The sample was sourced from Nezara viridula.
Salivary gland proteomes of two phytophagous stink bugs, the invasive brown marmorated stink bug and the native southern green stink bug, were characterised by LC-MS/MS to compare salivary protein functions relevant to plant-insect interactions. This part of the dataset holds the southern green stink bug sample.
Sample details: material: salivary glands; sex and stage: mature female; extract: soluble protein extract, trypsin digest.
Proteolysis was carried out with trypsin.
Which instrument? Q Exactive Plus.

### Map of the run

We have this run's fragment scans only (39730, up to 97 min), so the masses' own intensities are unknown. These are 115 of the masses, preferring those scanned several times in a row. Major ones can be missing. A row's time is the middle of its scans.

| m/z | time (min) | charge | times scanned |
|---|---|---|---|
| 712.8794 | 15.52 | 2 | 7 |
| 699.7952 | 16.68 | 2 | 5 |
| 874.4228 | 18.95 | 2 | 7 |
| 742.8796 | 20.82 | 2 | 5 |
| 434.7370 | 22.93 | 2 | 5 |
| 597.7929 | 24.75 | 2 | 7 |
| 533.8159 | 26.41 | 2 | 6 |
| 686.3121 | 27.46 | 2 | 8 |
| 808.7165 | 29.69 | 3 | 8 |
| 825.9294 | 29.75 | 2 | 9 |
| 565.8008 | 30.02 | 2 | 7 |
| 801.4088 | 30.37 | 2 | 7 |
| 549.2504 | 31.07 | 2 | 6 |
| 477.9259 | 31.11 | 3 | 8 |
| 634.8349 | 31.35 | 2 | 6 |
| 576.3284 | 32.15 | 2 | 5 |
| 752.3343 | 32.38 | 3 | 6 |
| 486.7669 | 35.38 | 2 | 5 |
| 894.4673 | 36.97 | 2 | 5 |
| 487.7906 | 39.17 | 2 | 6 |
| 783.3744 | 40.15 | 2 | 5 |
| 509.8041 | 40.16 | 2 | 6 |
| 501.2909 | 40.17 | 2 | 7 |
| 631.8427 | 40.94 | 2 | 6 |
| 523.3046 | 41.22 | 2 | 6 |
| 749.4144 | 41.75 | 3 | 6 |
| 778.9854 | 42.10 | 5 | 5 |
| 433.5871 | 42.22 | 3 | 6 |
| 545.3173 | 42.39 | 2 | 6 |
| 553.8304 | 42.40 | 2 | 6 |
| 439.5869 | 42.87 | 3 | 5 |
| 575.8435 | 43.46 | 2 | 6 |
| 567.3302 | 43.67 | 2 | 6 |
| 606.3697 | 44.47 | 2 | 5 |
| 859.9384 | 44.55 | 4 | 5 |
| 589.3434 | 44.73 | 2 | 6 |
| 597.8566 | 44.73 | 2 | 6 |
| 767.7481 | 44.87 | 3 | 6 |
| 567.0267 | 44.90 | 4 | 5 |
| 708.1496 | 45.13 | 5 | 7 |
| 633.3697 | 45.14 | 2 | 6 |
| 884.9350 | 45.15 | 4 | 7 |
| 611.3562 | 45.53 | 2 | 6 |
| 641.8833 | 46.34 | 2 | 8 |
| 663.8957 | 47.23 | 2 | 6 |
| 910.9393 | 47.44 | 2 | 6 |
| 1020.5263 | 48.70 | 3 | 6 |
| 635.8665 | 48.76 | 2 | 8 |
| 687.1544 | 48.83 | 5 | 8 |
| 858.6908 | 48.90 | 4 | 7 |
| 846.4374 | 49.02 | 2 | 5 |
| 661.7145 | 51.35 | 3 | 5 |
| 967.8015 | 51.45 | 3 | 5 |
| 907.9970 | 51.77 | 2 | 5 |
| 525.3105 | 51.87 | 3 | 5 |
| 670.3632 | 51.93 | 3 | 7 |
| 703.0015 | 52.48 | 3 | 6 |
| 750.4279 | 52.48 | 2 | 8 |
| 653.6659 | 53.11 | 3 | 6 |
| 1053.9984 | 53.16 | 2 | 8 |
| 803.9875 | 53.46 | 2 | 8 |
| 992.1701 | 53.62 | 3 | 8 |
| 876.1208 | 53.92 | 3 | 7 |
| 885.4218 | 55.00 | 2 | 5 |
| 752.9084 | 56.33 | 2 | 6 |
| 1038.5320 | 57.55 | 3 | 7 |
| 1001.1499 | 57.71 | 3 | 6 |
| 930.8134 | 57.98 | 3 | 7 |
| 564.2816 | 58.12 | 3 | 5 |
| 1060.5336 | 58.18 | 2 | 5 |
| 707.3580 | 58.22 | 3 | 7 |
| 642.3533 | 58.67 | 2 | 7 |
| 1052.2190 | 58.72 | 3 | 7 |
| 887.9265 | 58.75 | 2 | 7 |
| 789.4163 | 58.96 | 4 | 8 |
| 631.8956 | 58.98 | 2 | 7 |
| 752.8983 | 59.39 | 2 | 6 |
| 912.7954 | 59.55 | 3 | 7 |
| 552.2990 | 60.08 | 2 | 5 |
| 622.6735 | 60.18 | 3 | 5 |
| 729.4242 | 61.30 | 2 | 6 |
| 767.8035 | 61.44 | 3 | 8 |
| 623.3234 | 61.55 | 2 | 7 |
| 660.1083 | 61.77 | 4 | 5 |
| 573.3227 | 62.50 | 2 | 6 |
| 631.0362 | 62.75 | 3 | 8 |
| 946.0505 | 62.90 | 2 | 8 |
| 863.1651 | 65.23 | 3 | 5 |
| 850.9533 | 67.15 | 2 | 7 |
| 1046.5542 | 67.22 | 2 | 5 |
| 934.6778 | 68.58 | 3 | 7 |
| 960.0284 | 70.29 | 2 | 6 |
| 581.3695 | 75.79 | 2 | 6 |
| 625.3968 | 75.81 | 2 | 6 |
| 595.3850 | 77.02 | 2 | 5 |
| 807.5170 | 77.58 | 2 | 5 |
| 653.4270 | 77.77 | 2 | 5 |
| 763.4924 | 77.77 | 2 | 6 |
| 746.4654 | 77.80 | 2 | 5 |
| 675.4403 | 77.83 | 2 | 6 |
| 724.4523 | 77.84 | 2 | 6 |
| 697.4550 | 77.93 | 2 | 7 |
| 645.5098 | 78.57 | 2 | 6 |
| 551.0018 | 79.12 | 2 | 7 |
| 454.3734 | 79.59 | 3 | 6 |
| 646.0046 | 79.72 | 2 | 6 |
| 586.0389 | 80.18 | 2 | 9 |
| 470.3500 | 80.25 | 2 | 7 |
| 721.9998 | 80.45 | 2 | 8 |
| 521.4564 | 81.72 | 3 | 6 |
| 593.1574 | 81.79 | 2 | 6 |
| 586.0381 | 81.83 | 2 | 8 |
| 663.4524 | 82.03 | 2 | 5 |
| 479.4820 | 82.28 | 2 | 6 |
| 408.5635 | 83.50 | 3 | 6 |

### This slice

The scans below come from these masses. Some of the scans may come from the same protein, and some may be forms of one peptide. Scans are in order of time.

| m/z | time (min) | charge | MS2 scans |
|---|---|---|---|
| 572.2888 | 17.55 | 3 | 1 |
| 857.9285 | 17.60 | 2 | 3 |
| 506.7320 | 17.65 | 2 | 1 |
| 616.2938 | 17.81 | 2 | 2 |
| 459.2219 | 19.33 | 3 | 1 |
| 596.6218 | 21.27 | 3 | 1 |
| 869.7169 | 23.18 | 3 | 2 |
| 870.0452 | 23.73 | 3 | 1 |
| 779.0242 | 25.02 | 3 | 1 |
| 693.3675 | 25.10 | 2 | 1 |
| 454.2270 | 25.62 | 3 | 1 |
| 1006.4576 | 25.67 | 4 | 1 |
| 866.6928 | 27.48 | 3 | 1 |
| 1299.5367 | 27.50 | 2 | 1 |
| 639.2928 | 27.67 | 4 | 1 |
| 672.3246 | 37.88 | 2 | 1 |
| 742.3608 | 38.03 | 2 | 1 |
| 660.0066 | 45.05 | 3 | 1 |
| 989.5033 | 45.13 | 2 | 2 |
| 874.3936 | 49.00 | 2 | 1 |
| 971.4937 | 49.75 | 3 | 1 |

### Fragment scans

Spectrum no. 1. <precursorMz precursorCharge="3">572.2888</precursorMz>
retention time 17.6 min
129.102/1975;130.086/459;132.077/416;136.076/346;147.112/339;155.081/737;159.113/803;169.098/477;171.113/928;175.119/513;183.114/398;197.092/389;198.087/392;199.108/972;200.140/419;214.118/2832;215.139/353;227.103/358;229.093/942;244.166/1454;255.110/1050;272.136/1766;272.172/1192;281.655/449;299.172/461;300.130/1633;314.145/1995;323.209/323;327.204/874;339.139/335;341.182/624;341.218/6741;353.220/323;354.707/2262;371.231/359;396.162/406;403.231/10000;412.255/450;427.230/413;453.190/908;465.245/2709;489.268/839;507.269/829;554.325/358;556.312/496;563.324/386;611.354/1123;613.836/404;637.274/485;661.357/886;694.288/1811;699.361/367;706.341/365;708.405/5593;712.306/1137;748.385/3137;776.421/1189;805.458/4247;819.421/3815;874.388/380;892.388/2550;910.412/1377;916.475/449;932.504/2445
Matches:
* GGGGAGGGPSGPTPPGAAAPPK, 99%
Interpreted peaks:
| m/z | ion |
|---|---|
| 129.102 | y1-18 |
| 130.086 | y1-17 |
| 147.112 | y1 |
| 155.081 | int(GP) |
| 169.098 | int(AP) |
| 171.113 | y3^2 |
| 199.108 | int(PT) |
| 214.118 | int(AAA) |
| 229.093 | b4 |
| 244.166 | y2 |
| 272.136 | a5 |
| 300.130 | b5 |
| 323.209 | y3-18 |
| 339.139 | b6-18 |
| 341.218 | y3 |
| 354.707 | y8^2 |
| 396.162 | b7-18 |
| 403.231 | y9^2 |
| 412.255 | y4 |
| 453.190 | b8-18 |
| 465.245 | int(PPGAAA) |
| 554.325 | y6 |
| 611.354 | y7 |
| 613.836 | y14-18^2 |
| 637.274 | b10-18 |
| 694.288 | b11-18 |
| 699.361 | y17-18^2 |
| 708.405 | y8 |
| 712.306 | b11 |
| 805.458 | y9 |
| 892.388 | b13-18 |
| 910.412 | b13 |

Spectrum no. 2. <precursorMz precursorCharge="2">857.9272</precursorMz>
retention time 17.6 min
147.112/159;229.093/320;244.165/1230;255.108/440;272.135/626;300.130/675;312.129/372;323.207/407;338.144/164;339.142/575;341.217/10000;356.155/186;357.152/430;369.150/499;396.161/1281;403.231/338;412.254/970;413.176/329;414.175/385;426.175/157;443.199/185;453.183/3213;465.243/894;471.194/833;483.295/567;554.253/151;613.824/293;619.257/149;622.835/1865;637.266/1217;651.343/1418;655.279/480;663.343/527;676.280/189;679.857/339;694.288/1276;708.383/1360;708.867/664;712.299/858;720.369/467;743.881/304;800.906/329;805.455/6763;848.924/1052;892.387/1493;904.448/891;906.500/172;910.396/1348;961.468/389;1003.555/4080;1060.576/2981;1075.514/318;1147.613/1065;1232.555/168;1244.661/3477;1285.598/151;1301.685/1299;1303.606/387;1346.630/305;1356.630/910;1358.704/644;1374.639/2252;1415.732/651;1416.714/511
Same neutral mass as scan 1, in a different charge state and at about the same time. Recurring here: that scan's b5, b11, b13, y1, y2, y3, y4 and y9.
Matches:
* GGGGAGGGPSGPTPPGAAAPPK, 99%
Interpreted peaks:
| m/z | ion |
|---|---|
| 147.112 | y1 |
| 229.093 | b4 |
| 244.165 | y2 |
| 272.135 | a5 |
| 300.130 | b5 |
| 323.207 | y3-18 |
| 339.142 | b6-18 |
| 341.217 | y3 |
| 357.152 | b6 |
| 396.161 | b7-18 |
| 412.254 | y4 |
| 414.175 | b7 |
| 443.199 | a8 |
| 453.183 | b8-18 |
| 465.243 | int(PPGAAA) |
| 471.194 | b8 |
| 483.295 | y5 |
| 613.824 | y14-18^2 |
| 622.835 | y14^2 |
| 637.266 | b10-18 |
| 651.343 | y15^2 |
| 655.279 | b10 |
| 679.857 | y16^2 |
| 694.288 | b11-18 |
| 712.299 | b11 |
| 743.881 | y18^2 |
| 800.906 | y20^2 |
| 805.455 | y9 |
| 848.924 | precursor-18^2 |
| 892.387 | b13-18 |
| 906.500 | y10 |
| 910.396 | b13 |
| 1003.555 | y11 |
| 1060.576 | y12 |
| 1147.613 | y13 |
| 1232.555 | b17 |
| 1244.661 | y14 |
| 1285.598 | b18-18 |
| 1301.685 | y15 |
| 1303.606 | b18 |
| 1356.630 | b19-18 |
| 1358.704 | y16 |
| 1374.639 | b19 |
| 1415.732 | y17 |

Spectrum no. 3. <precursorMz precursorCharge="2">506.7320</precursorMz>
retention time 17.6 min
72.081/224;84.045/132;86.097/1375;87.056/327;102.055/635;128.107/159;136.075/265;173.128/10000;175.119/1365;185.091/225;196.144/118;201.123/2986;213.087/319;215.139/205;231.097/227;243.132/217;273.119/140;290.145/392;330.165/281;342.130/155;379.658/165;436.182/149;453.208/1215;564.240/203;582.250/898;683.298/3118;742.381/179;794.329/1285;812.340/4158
Matches:
* SLETEYDR, 99%
Interpreted peaks:
| m/z | ion |
|---|---|
| 84.045 | immonium E-18 |
| 86.097 | immonium L/I |
| 102.055 | immonium E |
| 136.075 | immonium Y |
| 173.128 | a2 |
| 175.119 | y1 |
| 201.123 | b2 |
| 213.087 | int(ET-18) |
| 215.139 | int(LE-28) |
| 231.097 | int(ET) |
| 243.132 | int(LE) |
| 273.119 | y2-17 |
| 290.145 | y2 |
| 330.165 | b3 |
| 436.182 | y3-17 |
| 453.208 | y3 |
| 564.240 | y4-18 |
| 582.250 | y4 |
| 683.298 | y5 |
| 794.329 | y6-18 |
| 812.340 | y6 |

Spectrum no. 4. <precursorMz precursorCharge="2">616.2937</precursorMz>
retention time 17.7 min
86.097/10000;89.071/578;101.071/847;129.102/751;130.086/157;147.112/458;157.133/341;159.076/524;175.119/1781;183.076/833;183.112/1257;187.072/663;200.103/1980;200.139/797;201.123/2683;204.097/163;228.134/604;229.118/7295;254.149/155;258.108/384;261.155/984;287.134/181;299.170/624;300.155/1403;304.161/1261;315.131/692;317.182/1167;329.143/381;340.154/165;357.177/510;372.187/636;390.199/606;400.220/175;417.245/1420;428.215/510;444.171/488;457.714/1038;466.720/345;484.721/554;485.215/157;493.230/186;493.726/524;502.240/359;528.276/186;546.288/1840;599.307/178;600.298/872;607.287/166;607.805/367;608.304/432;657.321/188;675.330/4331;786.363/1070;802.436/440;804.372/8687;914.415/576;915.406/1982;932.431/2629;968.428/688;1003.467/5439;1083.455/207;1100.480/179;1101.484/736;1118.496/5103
Matches:
* IDAQEEEIER, 99%
Interpreted peaks:
| m/z | ion |
|---|---|
| 86.097 | immonium L/I |
| 101.071 | immonium Q |
| 159.076 | int(DA-28) |
| 175.119 | y1 |
| 187.072 | int(DA) |
| 200.103 | int(AQ) |
| 201.123 | a2 |
| 229.118 | b2 |
| 258.108 | int(QE) |
| 287.134 | y2-17 |
| 300.155 | b3 |
| 304.161 | y2 |
| 315.131 | int(DAQ) |
| 329.143 | int(AQE) |
| 400.220 | y3-17 |
| 417.245 | y3 |
| 428.215 | b4 |
| 444.171 | int(DAQE) |
| 457.714 | y7-18^2 |
| 466.720 | y7^2 |
| 493.230 | y8-18^2 |
| 493.726 | y8-17^2 |
| 502.240 | y8^2 |
| 528.276 | y4-18 |
| 546.288 | y4 |
| 607.287 | precursor-18^2 |
| 657.321 | y5-18 |
| 675.330 | y5 |
| 786.363 | y6-18 |
| 804.372 | y6 |
| 914.415 | y7-18 |
| 915.406 | y7-17 |
| 932.431 | y7 |
| 1003.467 | y8 |
| 1100.480 | y9-18 |
| 1118.496 | y9 |

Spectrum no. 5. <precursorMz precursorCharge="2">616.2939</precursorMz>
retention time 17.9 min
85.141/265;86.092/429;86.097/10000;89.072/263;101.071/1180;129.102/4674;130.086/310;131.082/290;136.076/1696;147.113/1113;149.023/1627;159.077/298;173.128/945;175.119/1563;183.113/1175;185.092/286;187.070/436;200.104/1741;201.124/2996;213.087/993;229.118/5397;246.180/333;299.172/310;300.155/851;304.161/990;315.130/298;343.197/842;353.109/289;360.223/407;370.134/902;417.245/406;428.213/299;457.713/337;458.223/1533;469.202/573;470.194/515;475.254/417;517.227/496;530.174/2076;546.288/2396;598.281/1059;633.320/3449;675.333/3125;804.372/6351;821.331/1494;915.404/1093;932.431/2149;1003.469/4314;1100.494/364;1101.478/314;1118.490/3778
The same precursor as scan 4 and at about the same time. The peaks in common include scan 4's y2, y3, y4, y5, y6, y7, y8 and y9.
Matches:
* IDAQEEEIER, 99%
Interpreted peaks:
| m/z | ion |
|---|---|
| 86.097 | immonium L/I |
| 101.071 | immonium Q |
| 159.077 | int(DA-28) |
| 175.119 | y1 |
| 187.070 | int(DA) |
| 200.104 | int(AQ) |
| 201.124 | a2 |
| 229.118 | b2 |
| 300.155 | b3 |
| 304.161 | y2 |
| 315.130 | int(DAQ) |
| 417.245 | y3 |
| 428.213 | b4 |
| 457.713 | y7-18^2 |
| 546.288 | y4 |
| 675.333 | y5 |
| 804.372 | y6 |
| 915.404 | y7-17 |
| 932.431 | y7 |
| 1003.469 | y8 |
| 1100.494 | y9-18 |
| 1101.478 | y9-17 |
| 1118.490 | y9 |

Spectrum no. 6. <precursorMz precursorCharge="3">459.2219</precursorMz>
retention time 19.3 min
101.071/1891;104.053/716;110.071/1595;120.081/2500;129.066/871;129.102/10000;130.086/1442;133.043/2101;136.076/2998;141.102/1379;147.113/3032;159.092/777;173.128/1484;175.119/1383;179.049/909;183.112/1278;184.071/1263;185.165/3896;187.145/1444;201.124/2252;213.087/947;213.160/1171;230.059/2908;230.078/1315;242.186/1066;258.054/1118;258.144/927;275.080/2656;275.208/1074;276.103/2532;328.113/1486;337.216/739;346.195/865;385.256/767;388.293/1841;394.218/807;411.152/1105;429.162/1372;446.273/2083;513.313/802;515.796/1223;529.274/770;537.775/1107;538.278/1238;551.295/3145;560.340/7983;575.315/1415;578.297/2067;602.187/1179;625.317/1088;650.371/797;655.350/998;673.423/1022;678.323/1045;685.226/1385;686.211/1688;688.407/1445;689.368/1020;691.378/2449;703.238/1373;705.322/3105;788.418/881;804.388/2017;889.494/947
Matches:
* C(cam)NPDDTIGDLKK, 99%
Interpreted peaks:
| m/z | ion |
|---|---|
| 129.102 | y1-18 |
| 130.086 | y1-17 |
| 133.043 | a1 |
| 147.113 | y1 |
| 258.054 | b2-17 |
| 275.080 | b2 |
| 275.208 | y2 |
| 328.113 | int(PDD) |
| 337.216 | y6^2 |
| 388.293 | y3 |
| 429.162 | int(PDDT) |
| 551.295 | y10^2 |
| 560.340 | y5 |
| 602.187 | b5 |
| 673.423 | y6 |
| 685.226 | b6-18 |
| 686.211 | b6-17 |
| 703.238 | b6 |
| 889.494 | y8 |

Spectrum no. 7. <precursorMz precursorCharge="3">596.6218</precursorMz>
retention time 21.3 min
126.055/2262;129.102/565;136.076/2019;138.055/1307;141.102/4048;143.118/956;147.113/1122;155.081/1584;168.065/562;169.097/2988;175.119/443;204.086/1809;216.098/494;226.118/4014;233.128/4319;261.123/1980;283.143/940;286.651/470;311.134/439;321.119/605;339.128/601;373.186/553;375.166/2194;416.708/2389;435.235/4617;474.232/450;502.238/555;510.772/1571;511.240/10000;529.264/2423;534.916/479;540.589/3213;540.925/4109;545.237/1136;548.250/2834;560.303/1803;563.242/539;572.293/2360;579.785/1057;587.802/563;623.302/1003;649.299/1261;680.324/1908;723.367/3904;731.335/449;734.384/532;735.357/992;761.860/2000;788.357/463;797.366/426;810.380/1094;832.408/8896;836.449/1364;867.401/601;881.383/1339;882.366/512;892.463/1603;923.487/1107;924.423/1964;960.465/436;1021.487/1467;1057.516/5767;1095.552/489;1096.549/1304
Matches:
* PAPYNSTPQPYHPYR, 99%
Interpreted peaks:
| m/z | ion |
|---|---|
| 136.076 | immonium Y |
| 141.102 | a2 |
| 169.097 | b2 |
| 175.119 | y1 |
| 286.651 | y4^2 |
| 375.166 | int(PYN) |
| 416.708 | y6^2 |
| 435.235 | y3 |
| 529.264 | y8^2 |
| 540.589 | y13^3 |
| 540.925 | y13^3 iso1 |
| 563.242 | int(PYNST) |
| 572.293 | y4 |
| 579.785 | y9^2 |
| 623.302 | y10^2 |
| 680.324 | y11^2 |
| 731.335 | b7 |
| 735.357 | y5 |
| 761.860 | y12^2 |
| 810.380 | y13^2 |
| 832.408 | y6 |
| 960.465 | y7 |
| 1057.516 | y8 |

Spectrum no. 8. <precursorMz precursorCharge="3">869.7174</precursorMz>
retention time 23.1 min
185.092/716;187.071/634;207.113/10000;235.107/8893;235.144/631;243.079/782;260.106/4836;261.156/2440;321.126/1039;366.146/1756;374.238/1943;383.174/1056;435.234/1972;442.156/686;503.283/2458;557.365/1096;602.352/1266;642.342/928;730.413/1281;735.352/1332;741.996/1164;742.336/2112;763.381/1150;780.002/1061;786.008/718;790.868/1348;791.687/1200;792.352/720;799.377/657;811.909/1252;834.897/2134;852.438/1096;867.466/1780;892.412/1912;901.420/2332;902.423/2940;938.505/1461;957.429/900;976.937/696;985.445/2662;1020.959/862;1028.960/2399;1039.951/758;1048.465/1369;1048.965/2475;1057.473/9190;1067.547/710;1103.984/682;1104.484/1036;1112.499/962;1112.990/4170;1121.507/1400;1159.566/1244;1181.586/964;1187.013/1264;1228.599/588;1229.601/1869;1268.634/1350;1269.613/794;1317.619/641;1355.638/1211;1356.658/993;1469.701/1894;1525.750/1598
Matches:
* SFMQGSGEDAQNSSNEAHQVELNK, 99%
Interpreted peaks:
| m/z | ion |
|---|---|
| 187.071 | int(GE) |
| 207.113 | a2 |
| 235.107 | b2 |
| 260.106 | int(MQ) |
| 261.156 | y2 |
| 366.146 | b3 |
| 374.238 | y3 |
| 503.283 | y4 |
| 602.352 | y5 |
| 730.413 | y6 |
| 735.352 | y13^2 |
| 790.868 | y14-17^2 |
| 791.687 | y22^3 |
| 799.377 | y14^2 |
| 834.897 | y15^2 |
| 867.466 | y7 |
| 892.412 | y16^2 |
| 938.505 | y8 |
| 976.937 | y18-17^2 |
| 985.445 | y18^2 |
| 1028.960 | y19^2 |
| 1048.465 | y20-18^2 |
| 1048.965 | y20-17^2 |
| 1057.473 | y20^2 |
| 1067.547 | y9 |
| 1112.499 | y21-18^2 |
| 1112.990 | y21-17^2 |
| 1121.507 | y21^2 |
| 1181.586 | y10 |
| 1187.013 | y22^2 |
| 1268.634 | y11 |
| 1355.638 | y12 |
| 1469.701 | y13 |

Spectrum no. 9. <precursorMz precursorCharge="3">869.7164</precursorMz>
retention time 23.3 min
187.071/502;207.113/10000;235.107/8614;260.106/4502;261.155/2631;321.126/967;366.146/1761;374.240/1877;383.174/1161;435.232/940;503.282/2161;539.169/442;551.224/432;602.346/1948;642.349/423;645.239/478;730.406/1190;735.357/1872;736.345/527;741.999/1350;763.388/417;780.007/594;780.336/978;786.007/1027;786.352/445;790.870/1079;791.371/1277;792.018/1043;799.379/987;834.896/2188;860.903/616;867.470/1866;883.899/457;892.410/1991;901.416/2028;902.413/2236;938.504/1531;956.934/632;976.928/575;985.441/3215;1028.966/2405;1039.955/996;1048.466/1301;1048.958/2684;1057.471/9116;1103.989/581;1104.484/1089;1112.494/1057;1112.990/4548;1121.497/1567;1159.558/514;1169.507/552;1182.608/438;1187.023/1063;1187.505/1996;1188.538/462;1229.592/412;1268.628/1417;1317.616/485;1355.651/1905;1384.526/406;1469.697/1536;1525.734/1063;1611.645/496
The same precursor as scan 8 and at about the same time. Shared peaks include that scan's y14^2, y15^2, y16^2, y18^2, y19^2, y20^2, y21^2 and y22^2.
Matches:
* SFMQGSGEDAQNSSNEAHQVELNK, 99%
Interpreted peaks:
| m/z | ion |
|---|---|
| 187.071 | int(GE) |
| 207.113 | a2 |
| 235.107 | b2 |
| 260.106 | int(MQ) |
| 261.155 | y2 |
| 366.146 | b3 |
| 374.240 | y3 |
| 503.282 | y4 |
| 551.224 | b5 |
| 602.346 | y5 |
| 730.406 | y6 |
| 735.357 | y13^2 |
| 790.870 | y14-17^2 |
| 791.371 | y14-17^2 iso1 |
| 799.379 | y14^2 |
| 834.896 | y15^2 |
| 867.470 | y7 |
| 883.899 | y16-17^2 |
| 892.410 | y16^2 |
| 938.504 | y8 |
| 956.934 | y17^2 |
| 976.928 | y18-17^2 |
| 985.441 | y18^2 |
| 1028.966 | y19^2 |
| 1048.466 | y20-18^2 |
| 1048.958 | y20-17^2 |
| 1057.471 | y20^2 |
| 1112.494 | y21-18^2 |
| 1112.990 | y21-17^2 |
| 1121.497 | y21^2 |
| 1187.023 | y22^2 |
| 1268.628 | y11 |
| 1355.651 | y12 |
| 1469.697 | y13 |

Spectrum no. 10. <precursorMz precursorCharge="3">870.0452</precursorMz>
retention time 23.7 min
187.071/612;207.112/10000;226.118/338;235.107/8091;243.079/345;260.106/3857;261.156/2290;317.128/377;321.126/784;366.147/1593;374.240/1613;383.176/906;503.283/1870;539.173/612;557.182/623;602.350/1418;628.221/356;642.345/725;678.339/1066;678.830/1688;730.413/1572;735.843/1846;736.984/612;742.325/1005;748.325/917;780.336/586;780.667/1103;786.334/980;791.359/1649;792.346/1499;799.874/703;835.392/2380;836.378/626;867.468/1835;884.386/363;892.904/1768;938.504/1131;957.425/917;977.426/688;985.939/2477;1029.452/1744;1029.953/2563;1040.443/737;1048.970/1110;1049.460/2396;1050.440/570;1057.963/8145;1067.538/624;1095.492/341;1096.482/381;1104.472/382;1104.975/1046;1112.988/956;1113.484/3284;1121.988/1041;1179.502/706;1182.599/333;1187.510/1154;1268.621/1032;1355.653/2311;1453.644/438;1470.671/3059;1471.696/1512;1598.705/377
Compared with scan 8, this peptide measures about 0.98 Da heavier. Shared peaks include scan 8's y4, y5, y6, y7, y8, y9, y11 and y12. Moved by the same mass, divided by the ion's charge: scan 8's y13 to 1470.671, y13^2 to 735.843, y14^2 to 799.874, y15^2 to 835.392, y16^2 to 892.904.
Matches:
* SFMQGSGEDAQN(deam)SSNEAHQVELNK, 99%
Interpreted peaks:
| m/z | ion |
|---|---|
| 187.071 | int(GE) |
| 207.112 | a2 |
| 235.107 | b2 |
| 260.106 | int(MQ) |
| 261.156 | y2 |
| 317.128 | int(MQG) |
| 366.147 | b3 |
| 374.240 | y3 |
| 503.283 | y4 |
| 602.350 | y5 |
| 730.413 | y6 |
| 735.843 | y13^2 |
| 791.359 | y14-17^2 |
| 799.874 | y14^2 |
| 835.392 | y15^2 |
| 867.468 | y7 |
| 884.386 | y16-17^2 |
| 892.904 | y16^2 |
| 938.504 | y8 |
| 957.425 | y17^2 |
| 977.426 | y18-17^2 |
| 985.939 | y18^2 |
| 1029.452 | y19^2 |
| 1029.953 | y19^2 iso1 |
| 1049.460 | y20-17^2 |
| 1057.963 | y20^2 |
| 1067.538 | y9 |
| 1112.988 | y21-18^2 |
| 1113.484 | y21-17^2 |
| 1121.988 | y21^2 |
| 1187.510 | y22^2 |
| 1268.621 | y11 |
| 1355.653 | y12 |
| 1453.644 | y13-17 |
| 1470.671 | y13 |

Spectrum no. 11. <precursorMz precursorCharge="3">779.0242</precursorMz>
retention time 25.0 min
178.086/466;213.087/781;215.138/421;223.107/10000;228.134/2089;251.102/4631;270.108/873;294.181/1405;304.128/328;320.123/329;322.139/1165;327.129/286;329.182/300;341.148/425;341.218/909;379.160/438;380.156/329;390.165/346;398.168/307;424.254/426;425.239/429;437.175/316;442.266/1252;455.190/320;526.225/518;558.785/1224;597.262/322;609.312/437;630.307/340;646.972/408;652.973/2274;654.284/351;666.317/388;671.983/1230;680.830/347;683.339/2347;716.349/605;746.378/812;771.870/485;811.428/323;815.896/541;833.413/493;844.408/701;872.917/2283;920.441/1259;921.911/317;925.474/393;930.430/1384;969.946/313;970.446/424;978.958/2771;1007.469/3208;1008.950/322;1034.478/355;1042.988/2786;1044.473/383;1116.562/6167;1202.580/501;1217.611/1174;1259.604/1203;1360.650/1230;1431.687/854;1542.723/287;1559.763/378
Matches:
* SYAGPDGGAQATGGGYNKPYEFK, 99%
Interpreted peaks:
| m/z | ion |
|---|---|
| 213.087 | int(PD) |
| 223.107 | a2 |
| 251.102 | b2 |
| 270.108 | int(GPD) |
| 294.181 | y2 |
| 304.128 | b3-18 |
| 322.139 | b3 |
| 327.129 | int(GPDG) |
| 341.148 | int(AGPD) |
| 379.160 | b4 |
| 390.165 | int(PYE) |
| 398.168 | int(PDGGA) |
| 526.225 | int(PDGGAQ) |
| 630.307 | y11^2 |
| 666.317 | y5-17 |
| 671.983 | y20^3 |
| 680.830 | y12^2 |
| 683.339 | y5 |
| 716.349 | y13^2 |
| 771.870 | y14-17^2 |
| 811.428 | y6 |
| 815.896 | y15^2 |
| 844.408 | y16^2 |
| 872.917 | y17^2 |
| 921.911 | y18-17^2 |
| 925.474 | y7 |
| 930.430 | y18^2 |
| 969.946 | y19-18^2 |
| 970.446 | y19-17^2 |
| 978.958 | y19^2 |
| 1007.469 | y20^2 |
| 1034.478 | y21-17^2 |
| 1042.988 | y21^2 |
| 1202.580 | y10 |
| 1259.604 | y11 |
| 1360.650 | y12 |
| 1431.687 | y13 |
| 1542.723 | y14-17 |
Probably mixed in: LNITPVSSPAQTSSR, 2+, precursor 779.41. Ions: b2 228.134, b3 341.218, b4 442.266, y7 746.378, y8 833.413, y9 920.441, y11 1116.562, y12 1217.611

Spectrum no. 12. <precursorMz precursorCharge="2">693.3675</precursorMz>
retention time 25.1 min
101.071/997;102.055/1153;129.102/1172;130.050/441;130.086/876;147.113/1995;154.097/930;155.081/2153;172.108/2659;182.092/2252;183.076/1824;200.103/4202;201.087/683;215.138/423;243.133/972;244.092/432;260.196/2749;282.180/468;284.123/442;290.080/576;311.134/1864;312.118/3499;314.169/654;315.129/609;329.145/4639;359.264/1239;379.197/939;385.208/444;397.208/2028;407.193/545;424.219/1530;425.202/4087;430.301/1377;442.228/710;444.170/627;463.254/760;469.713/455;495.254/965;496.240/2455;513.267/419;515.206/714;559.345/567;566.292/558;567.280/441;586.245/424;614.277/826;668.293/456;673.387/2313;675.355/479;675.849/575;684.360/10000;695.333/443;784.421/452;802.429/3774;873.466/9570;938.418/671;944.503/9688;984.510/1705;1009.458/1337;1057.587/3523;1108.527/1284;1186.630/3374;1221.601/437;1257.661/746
Matches:
* QAELAAENEAVLK, 99%
Interpreted peaks:
| m/z | ion |
|---|---|
| 101.071 | a1 |
| 102.055 | immonium E |
| 129.102 | y1-18 |
| 130.086 | y1-17 |
| 147.113 | y1 |
| 172.108 | a2 |
| 182.092 | b2-18 |
| 183.076 | b2-17 |
| 200.103 | b2 |
| 201.087 | int(AE) |
| 215.138 | int(EL-28) |
| 243.133 | int(EL) |
| 244.092 | int(EN) |
| 260.196 | y2 |
| 311.134 | b3-18 |
| 312.118 | b3-17 |
| 314.169 | int(AEL) |
| 315.129 | int(AEN) |
| 329.145 | b3 |
| 359.264 | y3 |
| 385.208 | int(AELA) |
| 424.219 | b4-18 |
| 425.202 | b4-17 |
| 430.301 | y4 |
| 442.228 | b4 |
| 444.170 | int(AENE) |
| 495.254 | b5-18 |
| 496.240 | b5-17 |
| 513.267 | b5 |
| 559.345 | y5 |
| 566.292 | b6-18 |
| 567.280 | b6-17 |
| 673.387 | y6 |
| 684.360 | precursor-18^2 |
| 695.333 | b7-18 |
| 784.421 | y7-18 |
| 802.429 | y7 |
| 873.466 | y8 |
| 938.418 | b9-18 |
| 944.503 | y9 |
| 1009.458 | b10-18 |
| 1057.587 | y10 |
| 1108.527 | b11-18 |
| 1186.630 | y11 |
| 1221.601 | b12-18 |
| 1257.661 | y12 |

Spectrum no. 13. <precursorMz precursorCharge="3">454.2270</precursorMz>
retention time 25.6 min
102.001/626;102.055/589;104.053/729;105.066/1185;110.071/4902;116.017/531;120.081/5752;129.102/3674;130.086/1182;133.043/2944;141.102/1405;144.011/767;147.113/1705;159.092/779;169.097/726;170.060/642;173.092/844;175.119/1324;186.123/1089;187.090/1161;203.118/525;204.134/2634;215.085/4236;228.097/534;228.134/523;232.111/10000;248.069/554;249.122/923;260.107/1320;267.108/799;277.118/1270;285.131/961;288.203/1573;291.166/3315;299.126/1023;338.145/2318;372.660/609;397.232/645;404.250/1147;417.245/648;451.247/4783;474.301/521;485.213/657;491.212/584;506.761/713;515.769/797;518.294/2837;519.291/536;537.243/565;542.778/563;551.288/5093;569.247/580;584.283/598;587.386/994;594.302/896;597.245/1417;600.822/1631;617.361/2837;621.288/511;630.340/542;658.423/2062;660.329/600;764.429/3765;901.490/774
Matches:
* C(cam)VAEHFVNLSGK, 99%
Interpreted peaks:
| m/z | ion |
|---|---|
| 102.055 | immonium E |
| 110.071 | immonium H |
| 120.081 | immonium F |
| 129.102 | y1-18 |
| 130.086 | y1-17 |
| 133.043 | a1 |
| 147.113 | y1 |
| 186.123 | y2-18 |
| 204.134 | y2 |
| 228.134 | int(NL) |
| 232.111 | a2 |
| 260.107 | b2 |
| 267.108 | int(EH) |
| 291.166 | y3 |
| 299.126 | b5^2 |
| 338.145 | int(AEH) |
| 372.660 | b6^2 |
| 404.250 | y4 |
| 451.247 | y8^2 |
| 485.213 | int(AEHF) |
| 506.761 | y9-18^2 |
| 515.769 | y9^2 |
| 518.294 | y5 |
| 542.778 | y10-17^2 |
| 551.288 | y10^2 |
| 569.247 | a5 |
| 597.245 | b5 |
| 600.822 | y11^2 |
| 617.361 | y6 |
| 764.429 | y7 |
| 901.490 | y8 |

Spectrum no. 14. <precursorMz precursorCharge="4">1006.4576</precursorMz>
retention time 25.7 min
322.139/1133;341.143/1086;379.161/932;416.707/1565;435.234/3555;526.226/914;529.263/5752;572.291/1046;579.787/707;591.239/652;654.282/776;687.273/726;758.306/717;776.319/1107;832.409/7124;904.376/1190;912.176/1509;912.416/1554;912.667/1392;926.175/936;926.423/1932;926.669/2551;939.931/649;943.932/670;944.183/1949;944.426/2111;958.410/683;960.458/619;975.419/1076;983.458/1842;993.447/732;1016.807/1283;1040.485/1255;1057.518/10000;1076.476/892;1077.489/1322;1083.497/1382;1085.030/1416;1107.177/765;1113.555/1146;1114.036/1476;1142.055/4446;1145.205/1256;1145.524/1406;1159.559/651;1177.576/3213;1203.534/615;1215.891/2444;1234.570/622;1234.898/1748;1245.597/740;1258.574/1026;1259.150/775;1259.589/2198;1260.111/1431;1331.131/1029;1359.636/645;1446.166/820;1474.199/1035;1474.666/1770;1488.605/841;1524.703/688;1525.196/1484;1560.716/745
Compared with scan 7, the neutral mass is about 2234.96 Da heavier. Recurring here: scan 7's y3, y4, y6, y6^2, y7, y8, y8^2 and y9^2.
Matches:
* SYAGPDGGAQATGGGDGSYAGGPQRPAPYNSTPQPYHPYR, 99%
Interpreted peaks:
| m/z | ion |
|---|---|
| 322.139 | b3 |
| 341.143 | int(AGPD) |
| 379.161 | b4 |
| 416.707 | y6^2 |
| 435.234 | y3 |
| 526.226 | int(PDGGAQ) |
| 529.263 | y8^2 |
| 572.291 | y4 |
| 579.787 | y9^2 |
| 591.239 | b6 |
| 687.273 | b8-18 |
| 758.306 | b9-18 |
| 776.319 | b9 |
| 832.409 | y6 |
| 904.376 | b10 |
| 926.175 | y37^4 |
| 926.423 | y37^4 iso1 |
| 926.669 | y37^4 iso2 |
| 943.932 | y38^4 |
| 944.183 | y38^4 iso1 |
| 944.426 | y38^4 iso2 |
| 960.458 | y7 |
| 975.419 | b11 |
| 1016.807 | y29^3 |
| 1040.485 | y30^3 |
| 1057.518 | y8 |
| 1076.476 | b12 |
| 1085.030 | y18^2 |
| 1113.555 | y19^2 |
| 1142.055 | y20^2 |
| 1177.576 | y21^2 |
| 1234.570 | y37^3 |
| 1234.898 | y37^3 iso1 |
| 1245.597 | y10 |
| 1331.131 | y24^2 |
| 1359.636 | y11 |
| 1488.605 | b18-18 |
| 1524.703 | y29^2 |
| 1525.196 | y29^2 iso1 |

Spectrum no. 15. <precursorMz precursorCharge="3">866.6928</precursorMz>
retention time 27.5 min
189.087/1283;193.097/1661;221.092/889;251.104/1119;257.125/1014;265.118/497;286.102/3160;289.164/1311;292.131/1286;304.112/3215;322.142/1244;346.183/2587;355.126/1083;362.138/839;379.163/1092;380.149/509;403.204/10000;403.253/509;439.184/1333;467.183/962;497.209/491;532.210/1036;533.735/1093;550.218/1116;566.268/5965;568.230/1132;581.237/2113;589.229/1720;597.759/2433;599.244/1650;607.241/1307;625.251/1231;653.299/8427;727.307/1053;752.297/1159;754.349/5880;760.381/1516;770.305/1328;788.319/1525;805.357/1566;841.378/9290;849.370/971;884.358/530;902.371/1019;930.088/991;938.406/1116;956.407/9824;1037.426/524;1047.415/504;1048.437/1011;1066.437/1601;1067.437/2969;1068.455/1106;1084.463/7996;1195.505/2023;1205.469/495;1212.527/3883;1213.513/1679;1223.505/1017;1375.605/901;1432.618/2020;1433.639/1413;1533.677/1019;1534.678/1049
Matches:
* STDYTGYGGYTGYQQDSTSYGGGGR, 99%
Interpreted peaks:
| m/z | ion |
|---|---|
| 189.087 | b2 |
| 193.097 | int(GY-28) |
| 221.092 | int(GY) |
| 251.104 | int(SY) |
| 257.125 | int(QQ) |
| 265.118 | int(YT) |
| 286.102 | b3-18 |
| 289.164 | y3 |
| 292.131 | int(YQ) |
| 304.112 | b3 |
| 322.142 | int(YTG) |
| 346.183 | y4 |
| 362.138 | int(TDY-18) |
| 379.163 | int(TGYG) |
| 380.149 | int(TDY) |
| 403.204 | y5 |
| 439.184 | a4 |
| 467.183 | b4 |
| 533.735 | y11-18^2 |
| 550.218 | b5-18 |
| 566.268 | y6 |
| 568.230 | b5 |
| 597.759 | y12-18^2 |
| 607.241 | b6-18 |
| 625.251 | b6 |
| 653.299 | y7 |
| 754.349 | y8 |
| 770.305 | b7-18 |
| 788.319 | b7 |
| 841.378 | y9 |
| 884.358 | b9-18 |
| 938.406 | y10-18 |
| 956.407 | y10 |
| 1047.415 | b10-18 |
| 1066.437 | y21^2 |
| 1067.437 | y11-17 |
| 1084.463 | y11 |
| 1195.505 | y12-17 |
| 1205.469 | b12-18 |
| 1212.527 | y12 |
| 1223.505 | b12 |
| 1375.605 | y13 |
| 1432.618 | y14 |
| 1533.677 | y15 |
| 1534.678 | y15 iso1 |

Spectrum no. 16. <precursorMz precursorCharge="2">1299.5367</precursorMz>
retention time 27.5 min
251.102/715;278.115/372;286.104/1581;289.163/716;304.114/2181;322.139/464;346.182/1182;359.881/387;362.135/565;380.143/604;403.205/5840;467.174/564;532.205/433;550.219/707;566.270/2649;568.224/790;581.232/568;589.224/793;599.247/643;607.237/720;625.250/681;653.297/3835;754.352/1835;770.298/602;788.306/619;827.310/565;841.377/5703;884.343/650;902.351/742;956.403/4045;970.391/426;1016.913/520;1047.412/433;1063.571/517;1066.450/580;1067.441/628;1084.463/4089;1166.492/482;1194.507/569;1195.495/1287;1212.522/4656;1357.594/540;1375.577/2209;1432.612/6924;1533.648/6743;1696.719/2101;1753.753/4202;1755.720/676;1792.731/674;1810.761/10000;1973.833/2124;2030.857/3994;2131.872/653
The same neutral mass as scan 15, at another charge and at about the same time. The peaks in common include scan 15's y9, y10, y11, y12, y13, y14, y15 and y21^2.
Matches:
* STDYTGYGGYTGYQQDSTSYGGGGR, 99%
Interpreted peaks:
| m/z | ion |
|---|---|
| 251.102 | int(SY) |
| 278.115 | int(GYG) |
| 286.104 | b3-18 |
| 289.163 | y3 |
| 304.114 | b3 |
| 322.139 | int(YTG) |
| 346.182 | y4 |
| 362.135 | int(TDY-18) |
| 380.143 | int(TDY) |
| 403.205 | y5 |
| 467.174 | b4 |
| 550.219 | b5-18 |
| 566.270 | y6 |
| 568.224 | b5 |
| 607.237 | b6-18 |
| 625.250 | b6 |
| 653.297 | y7 |
| 754.352 | y8 |
| 770.298 | b7-18 |
| 788.306 | b7 |
| 827.310 | b8-18 |
| 841.377 | y9 |
| 884.343 | b9-18 |
| 902.351 | b9 |
| 956.403 | y10 |
| 1047.412 | b10-18 |
| 1066.450 | y21^2 |
| 1067.441 | y11-17 |
| 1084.463 | y11 |
| 1194.507 | y12-18 |
| 1195.495 | y12-17 |
| 1212.522 | y12 |
| 1357.594 | y13-18 |
| 1375.577 | y13 |
| 1432.612 | y14 |
| 1533.648 | y15 |
| 1696.719 | y16 |
| 1753.753 | y17 |
| 1792.731 | y18-18 |
| 1810.761 | y18 |
| 1973.833 | y19 |
| 2030.857 | y20 |
| 2131.872 | y21 |

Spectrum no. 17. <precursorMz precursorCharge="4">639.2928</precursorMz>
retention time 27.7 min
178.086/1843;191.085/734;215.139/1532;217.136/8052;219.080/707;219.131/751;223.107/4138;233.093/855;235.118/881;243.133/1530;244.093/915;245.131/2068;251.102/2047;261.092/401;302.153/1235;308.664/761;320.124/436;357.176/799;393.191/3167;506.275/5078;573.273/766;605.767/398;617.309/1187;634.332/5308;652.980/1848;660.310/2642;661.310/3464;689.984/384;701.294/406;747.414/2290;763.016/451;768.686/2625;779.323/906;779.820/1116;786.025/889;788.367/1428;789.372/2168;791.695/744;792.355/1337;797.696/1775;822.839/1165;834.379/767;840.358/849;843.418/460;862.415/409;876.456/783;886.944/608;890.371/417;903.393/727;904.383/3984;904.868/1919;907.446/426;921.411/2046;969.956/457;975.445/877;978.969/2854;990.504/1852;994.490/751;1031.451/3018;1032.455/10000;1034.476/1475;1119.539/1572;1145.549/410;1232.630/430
Matches:
* YSSMEPHEHSHLENELQISMR, 99%
Interpreted peaks:
| m/z | ion |
|---|---|
| 191.085 | int(SM-28) |
| 215.139 | int(LE-28) |
| 219.080 | int(SM) |
| 223.107 | a2 |
| 233.093 | b2-18 |
| 235.118 | int(PH) |
| 243.133 | int(LE) |
| 244.093 | int(EN) |
| 251.102 | b2 |
| 261.092 | int(ME) |
| 308.664 | y5-18^2 |
| 320.124 | b3-18 |
| 357.176 | int(LEN) |
| 393.191 | y3 |
| 506.275 | y4 |
| 617.309 | y5-17 |
| 634.332 | y5 |
| 652.980 | y16^3 |
| 747.414 | y6 |
| 768.686 | y19^3 |
| 797.696 | y20^3 |
| 876.456 | y7 |
| 969.956 | y16-18^2 |
| 978.969 | y16^2 |
| 990.504 | y8 |
| 1034.476 | y17-18^2 |
| 1119.539 | y9 |
| 1232.630 | y10 |

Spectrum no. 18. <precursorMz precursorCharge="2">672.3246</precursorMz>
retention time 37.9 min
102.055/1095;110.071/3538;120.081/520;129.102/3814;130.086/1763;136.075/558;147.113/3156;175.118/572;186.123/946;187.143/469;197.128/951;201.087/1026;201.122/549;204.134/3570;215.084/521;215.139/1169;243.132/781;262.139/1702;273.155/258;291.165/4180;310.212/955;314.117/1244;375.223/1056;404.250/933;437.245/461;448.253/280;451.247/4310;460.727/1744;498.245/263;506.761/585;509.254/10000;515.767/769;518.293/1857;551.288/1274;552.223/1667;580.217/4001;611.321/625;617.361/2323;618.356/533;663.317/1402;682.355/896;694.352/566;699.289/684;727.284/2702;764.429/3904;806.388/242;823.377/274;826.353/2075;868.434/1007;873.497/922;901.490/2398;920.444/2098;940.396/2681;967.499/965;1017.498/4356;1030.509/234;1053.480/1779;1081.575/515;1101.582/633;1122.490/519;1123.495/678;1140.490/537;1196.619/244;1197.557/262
Against scan 13, this peptide measures about 17.02 Da lighter. Shared peaks include scan 13's y4, y5, y6, y7, y8, y8^2, y9^2 and y10^2. Shifted by that mass: scan 13's b5 to 580.217.
Matches:
* C(pyrocam)VAEHFVNLSGK, 75%
* other, 25%
Interpreted peaks:
| m/z | ion |
|---|---|
| 102.055 | immonium E |
| 110.071 | immonium H |
| 120.081 | immonium F |
| 129.102 | y1-18 |
| 130.086 | y1-17 |
| 147.113 | y1 |
| 186.123 | y2-18 |
| 201.087 | int(AE) |
| 201.122 | int(LS) |
| 204.134 | y2 |
| 215.084 | a2 |
| 273.155 | y3-18 |
| 291.165 | y3 |
| 314.117 | b3 |
| 404.250 | y4 |
| 451.247 | y8^2 |
| 498.245 | int(HFVN) |
| 506.761 | y9-18^2 |
| 515.767 | y9^2 |
| 518.293 | y5 |
| 551.288 | y10^2 |
| 552.223 | a5 |
| 580.217 | b5 |
| 617.361 | y6 |
| 663.317 | precursor-18^2 |
| 699.289 | a6 |
| 727.284 | b6 |
| 764.429 | y7 |
| 826.353 | b7 |
| 901.490 | y8 |
| 940.396 | b8 |
| 1053.480 | b9 |
| 1123.495 | b10-17 |

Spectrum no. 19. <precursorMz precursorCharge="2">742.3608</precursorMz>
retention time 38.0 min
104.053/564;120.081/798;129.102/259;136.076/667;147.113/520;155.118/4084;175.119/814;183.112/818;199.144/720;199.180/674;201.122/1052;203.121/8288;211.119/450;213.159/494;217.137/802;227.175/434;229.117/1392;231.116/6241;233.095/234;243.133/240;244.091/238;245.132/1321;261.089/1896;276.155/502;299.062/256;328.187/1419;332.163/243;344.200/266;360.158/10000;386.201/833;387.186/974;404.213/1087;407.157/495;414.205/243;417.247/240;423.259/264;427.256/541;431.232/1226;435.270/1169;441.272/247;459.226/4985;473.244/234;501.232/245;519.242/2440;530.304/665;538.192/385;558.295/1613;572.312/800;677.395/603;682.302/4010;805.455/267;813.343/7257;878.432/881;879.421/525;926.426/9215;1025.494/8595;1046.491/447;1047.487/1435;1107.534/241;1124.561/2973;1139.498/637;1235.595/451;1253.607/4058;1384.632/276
Matches:
* VMEVVIMYDQEK, 99%
Interpreted peaks:
| m/z | ion |
|---|---|
| 104.053 | immonium M |
| 129.102 | y1-18 |
| 136.076 | immonium Y |
| 147.113 | y1 |
| 199.144 | int(VV) |
| 201.122 | int(EV-28) |
| 203.121 | a2 |
| 213.159 | int(VI) |
| 217.137 | int(IM-28) |
| 229.117 | int(EV) |
| 231.116 | b2 |
| 233.095 | int(ME-28) |
| 244.091 | int(DQ) |
| 245.132 | int(IM) |
| 261.089 | int(ME) |
| 276.155 | y2 |
| 328.187 | int(EVV) |
| 332.163 | a3 |
| 344.200 | int(VIM) |
| 360.158 | b3 |
| 386.201 | y3-18 |
| 387.186 | y3-17 |
| 404.213 | y3 |
| 407.157 | int(YDQ) |
| 431.232 | a4 |
| 441.272 | int(EVVI) |
| 459.226 | b4 |
| 501.232 | y4-18 |
| 519.242 | y4 |
| 538.192 | int(MYDQ) |
| 558.295 | b5 |
| 682.302 | y5 |
| 813.343 | y6 |
| 926.426 | y7 |
| 1025.494 | y8 |
| 1107.534 | y9-17 |
| 1124.561 | y9 |
| 1235.595 | y10-18 |
| 1253.607 | y10 |

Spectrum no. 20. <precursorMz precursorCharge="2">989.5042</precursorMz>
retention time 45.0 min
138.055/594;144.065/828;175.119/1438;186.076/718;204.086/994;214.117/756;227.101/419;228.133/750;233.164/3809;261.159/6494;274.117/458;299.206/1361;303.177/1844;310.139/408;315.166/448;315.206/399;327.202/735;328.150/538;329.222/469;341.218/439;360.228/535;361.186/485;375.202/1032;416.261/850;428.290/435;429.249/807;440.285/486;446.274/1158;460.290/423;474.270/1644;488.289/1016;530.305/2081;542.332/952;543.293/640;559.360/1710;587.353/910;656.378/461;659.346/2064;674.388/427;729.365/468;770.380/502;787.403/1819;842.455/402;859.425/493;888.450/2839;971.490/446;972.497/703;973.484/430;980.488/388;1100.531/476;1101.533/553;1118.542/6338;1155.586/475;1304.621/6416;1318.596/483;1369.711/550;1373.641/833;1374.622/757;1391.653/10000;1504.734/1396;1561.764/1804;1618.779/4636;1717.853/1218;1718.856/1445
Matches:
* LFVGGLSWETTQENLQR, 99%
Interpreted peaks:
| m/z | ion |
|---|---|
| 175.119 | y1 |
| 214.117 | int(VGG) |
| 228.133 | int(NL) |
| 233.164 | a2 |
| 261.159 | b2 |
| 274.117 | int(SW) |
| 303.177 | y2 |
| 315.166 | int(GGLS) |
| 327.202 | int(VGGL) |
| 360.228 | b3 |
| 361.186 | int(FVGG) |
| 416.261 | y3 |
| 446.274 | a5 |
| 474.270 | b5 |
| 530.305 | y4 |
| 559.360 | a6 |
| 587.353 | b6 |
| 656.378 | b7-18 |
| 659.346 | y5 |
| 674.388 | b7 |
| 770.380 | y6-17 |
| 787.403 | y6 |
| 842.455 | b8-18 |
| 859.425 | y15^2 |
| 888.450 | y7 |
| 971.490 | b9-18 |
| 1100.531 | y9-18 |
| 1101.533 | y9-18 iso1 |
| 1118.542 | y9 |
| 1304.621 | y10 |
| 1373.641 | y11-18 |
| 1374.622 | y11-17 |
| 1391.653 | y11 |
| 1504.734 | y12 |
| 1561.764 | y13 |
| 1618.779 | y14 |
| 1717.853 | y15 |
| 1718.856 | y15 iso1 |

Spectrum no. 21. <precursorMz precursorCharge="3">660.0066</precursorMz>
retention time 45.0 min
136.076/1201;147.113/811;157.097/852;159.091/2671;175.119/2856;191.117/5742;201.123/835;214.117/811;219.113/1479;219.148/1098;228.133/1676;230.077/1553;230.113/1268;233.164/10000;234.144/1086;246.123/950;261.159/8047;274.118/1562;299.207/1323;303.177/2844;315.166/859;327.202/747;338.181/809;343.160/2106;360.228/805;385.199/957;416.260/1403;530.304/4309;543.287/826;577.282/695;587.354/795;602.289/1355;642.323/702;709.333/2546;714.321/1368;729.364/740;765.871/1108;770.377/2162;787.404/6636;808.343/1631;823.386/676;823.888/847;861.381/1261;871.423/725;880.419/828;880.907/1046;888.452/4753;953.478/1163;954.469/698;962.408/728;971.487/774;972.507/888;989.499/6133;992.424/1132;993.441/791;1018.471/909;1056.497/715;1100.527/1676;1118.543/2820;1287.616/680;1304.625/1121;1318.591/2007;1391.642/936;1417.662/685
The same neutral mass as scan 20, in a different charge state and at about the same time. Shared peaks include scan 20's y2, y3, y4, y6, y7, y9, y10 and y11.
Matches:
* LFVGGLSWETTQENLQR, 99%
Interpreted peaks:
| m/z | ion |
|---|---|
| 157.097 | int(VG) |
| 159.091 | immonium W |
| 175.119 | y1 |
| 201.123 | int(LS) |
| 214.117 | int(VGG) |
| 228.133 | int(NL) |
| 230.113 | int(TQ) |
| 233.164 | a2 |
| 246.123 | int(SW-28) |
| 261.159 | b2 |
| 274.118 | int(SW) |
| 303.177 | y2 |
| 315.166 | int(GGLS) |
| 327.202 | int(VGGL) |
| 360.228 | b3 |
| 385.199 | y6-18^2 |
| 416.260 | y3 |
| 530.304 | y4 |
| 587.354 | b6 |
| 642.323 | y5-17 |
| 770.377 | y6-17 |
| 787.404 | y6 |
| 871.423 | y7-17 |
| 888.452 | y7 |
| 989.499 | b9 |
| 1100.527 | y9-18 |
| 1118.543 | y9 |
| 1304.625 | y10 |
| 1391.642 | y11 |

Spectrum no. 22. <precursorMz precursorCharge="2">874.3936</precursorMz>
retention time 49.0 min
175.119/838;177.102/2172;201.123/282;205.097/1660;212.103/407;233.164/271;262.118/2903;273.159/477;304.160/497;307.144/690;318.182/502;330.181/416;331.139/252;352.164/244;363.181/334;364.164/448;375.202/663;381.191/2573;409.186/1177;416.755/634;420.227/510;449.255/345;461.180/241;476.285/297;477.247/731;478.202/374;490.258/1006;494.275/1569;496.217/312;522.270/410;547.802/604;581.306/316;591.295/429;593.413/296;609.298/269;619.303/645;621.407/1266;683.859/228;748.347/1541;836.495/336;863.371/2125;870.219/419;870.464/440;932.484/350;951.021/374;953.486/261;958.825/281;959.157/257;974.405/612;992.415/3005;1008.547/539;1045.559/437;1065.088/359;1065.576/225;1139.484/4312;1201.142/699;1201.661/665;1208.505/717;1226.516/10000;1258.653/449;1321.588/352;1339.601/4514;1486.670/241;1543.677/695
Matches:
* GFGFLSFEDEESVER, 99%
Interpreted peaks:
| m/z | ion |
|---|---|
| 175.119 | y1 |
| 177.102 | a2 |
| 201.123 | int(LS) |
| 205.097 | b2 |
| 262.118 | b3 |
| 304.160 | y2 |
| 318.182 | int(GFL) |
| 352.164 | int(FGF) |
| 381.191 | a4 |
| 409.186 | b4 |
| 490.258 | y4 |
| 494.275 | a5 |
| 522.270 | b5 |
| 581.306 | a6 |
| 591.295 | b6-18 |
| 609.298 | b6 |
| 619.303 | y5 |
| 748.347 | y6 |
| 863.371 | y7 |
| 974.405 | y8-18 |
| 992.415 | y8 |
| 1139.484 | y9 |
| 1208.505 | y10-18 |
| 1226.516 | y10 |
| 1321.588 | y11-18 |
| 1339.601 | y11 |
| 1486.670 | y12 |
| 1543.677 | y13 |

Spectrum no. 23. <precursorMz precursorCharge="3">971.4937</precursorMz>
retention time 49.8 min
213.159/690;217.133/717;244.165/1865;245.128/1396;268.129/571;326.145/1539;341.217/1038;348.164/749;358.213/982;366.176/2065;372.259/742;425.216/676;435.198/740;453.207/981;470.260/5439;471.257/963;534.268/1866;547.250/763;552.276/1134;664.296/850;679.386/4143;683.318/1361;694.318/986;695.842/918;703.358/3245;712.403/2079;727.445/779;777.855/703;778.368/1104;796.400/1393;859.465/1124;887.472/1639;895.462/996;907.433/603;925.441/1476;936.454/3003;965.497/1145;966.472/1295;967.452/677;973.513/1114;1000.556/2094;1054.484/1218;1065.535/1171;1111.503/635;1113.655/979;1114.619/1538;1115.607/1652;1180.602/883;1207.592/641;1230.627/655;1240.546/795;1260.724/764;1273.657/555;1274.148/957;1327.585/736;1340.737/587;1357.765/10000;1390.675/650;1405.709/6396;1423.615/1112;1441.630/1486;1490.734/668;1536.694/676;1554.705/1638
Matches: unidentified

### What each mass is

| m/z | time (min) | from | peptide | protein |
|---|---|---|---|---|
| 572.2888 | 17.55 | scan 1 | GGGGAGGGPSGPTPPGAAAPPK | RRM domain-containing protein (A0A9P0MX57) |
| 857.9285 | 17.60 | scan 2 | GGGGAGGGPSGPTPPGAAAPPK | RRM domain-containing protein (A0A9P0MX57) |
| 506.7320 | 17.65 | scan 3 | SLETEYDR | Endoplasmic reticulum transmembrane protein (A0A9P0HLI7) |
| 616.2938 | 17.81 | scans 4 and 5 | IDAQEEEIER | Endoplasmic reticulum transmembrane protein (A0A9P0HLI7) |
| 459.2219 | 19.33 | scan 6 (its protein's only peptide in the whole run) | C(cam)NPDDTIGDLKK | Ubiquitin-like protein 5 (A0A9P0HI41) (rests on one peptide) |
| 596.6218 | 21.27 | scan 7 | PAPYNSTPQPYHPYR | RRM domain-containing protein (A0A9P0MX57) |
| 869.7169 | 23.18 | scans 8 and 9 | SFMQGSGEDAQNSSNEAHQVELNK | Endoplasmic reticulum transmembrane protein (A0A9P0HLI7) |
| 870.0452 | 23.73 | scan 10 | SFMQGSGEDAQN(deam)SSNEAHQVELNK | Endoplasmic reticulum transmembrane protein (A0A9P0HLI7) |
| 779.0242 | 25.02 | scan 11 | SYAGPDGGAQATGGGYNKPYEFK | a variant or close relative of RRM domain-containing protein (A0A9P0MX57) |
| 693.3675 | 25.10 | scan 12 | QAELAAENEAVLK | Endoplasmic reticulum transmembrane protein (A0A9P0HLI7) |
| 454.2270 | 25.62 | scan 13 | C(cam)VAEHFVNLSGK | RRM domain-containing protein (A0A9P0MX57) |
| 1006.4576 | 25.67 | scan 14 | SYAGPDGGAQATGGGDGSYAGGPQRPAPYNSTPQPYHPYR | RRM domain-containing protein (A0A9P0MX57) |
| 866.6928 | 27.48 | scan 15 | STDYTGYGGYTGYQQDSTSYGGGGR | RRM domain-containing protein (A0A9P0MX57) |
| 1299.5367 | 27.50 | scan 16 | STDYTGYGGYTGYQQDSTSYGGGGR | RRM domain-containing protein (A0A9P0MX57) |
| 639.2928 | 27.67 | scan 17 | YSSMEPHEHSHLENELQISMR | Endoplasmic reticulum transmembrane protein (A0A9P0HLI7) |
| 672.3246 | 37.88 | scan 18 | C(pyrocam)VAEHFVNLSGK (uncertain) | RRM domain-containing protein (A0A9P0MX57), if the peptide is right |
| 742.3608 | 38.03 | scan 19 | VMEVVIMYDQEK | RRM domain-containing protein (A0A9P0MX57) |
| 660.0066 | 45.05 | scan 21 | LFVGGLSWETTQENLQR | RRM domain-containing protein (A0A9P0MX57) |
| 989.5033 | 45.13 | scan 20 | LFVGGLSWETTQENLQR | RRM domain-containing protein (A0A9P0MX57) |
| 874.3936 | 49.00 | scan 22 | GFGFLSFEDEESVER | RRM domain-containing protein (A0A9P0MX57) |
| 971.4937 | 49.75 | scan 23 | no label | - |

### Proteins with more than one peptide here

- Scans 1, 2, 7, 11, 13, 14, 15, 16, 19, 20, 21 and 22: 9 peptides of RRM domain-containing protein (NEZAVI_LOCUS15213, A0A9P0MX57) or of its close relatives. Scan 18 may belong here too.
- Scans 3, 4, 5, 8, 9, 10, 12 and 17: 5 peptides of Endoplasmic reticulum transmembrane protein (NEZAVI_LOCUS12586, A0A9P0HLI7). These scans cover residues 73-93, 124-136, 147-170, 175-184 and 198-205 of its 227 residues.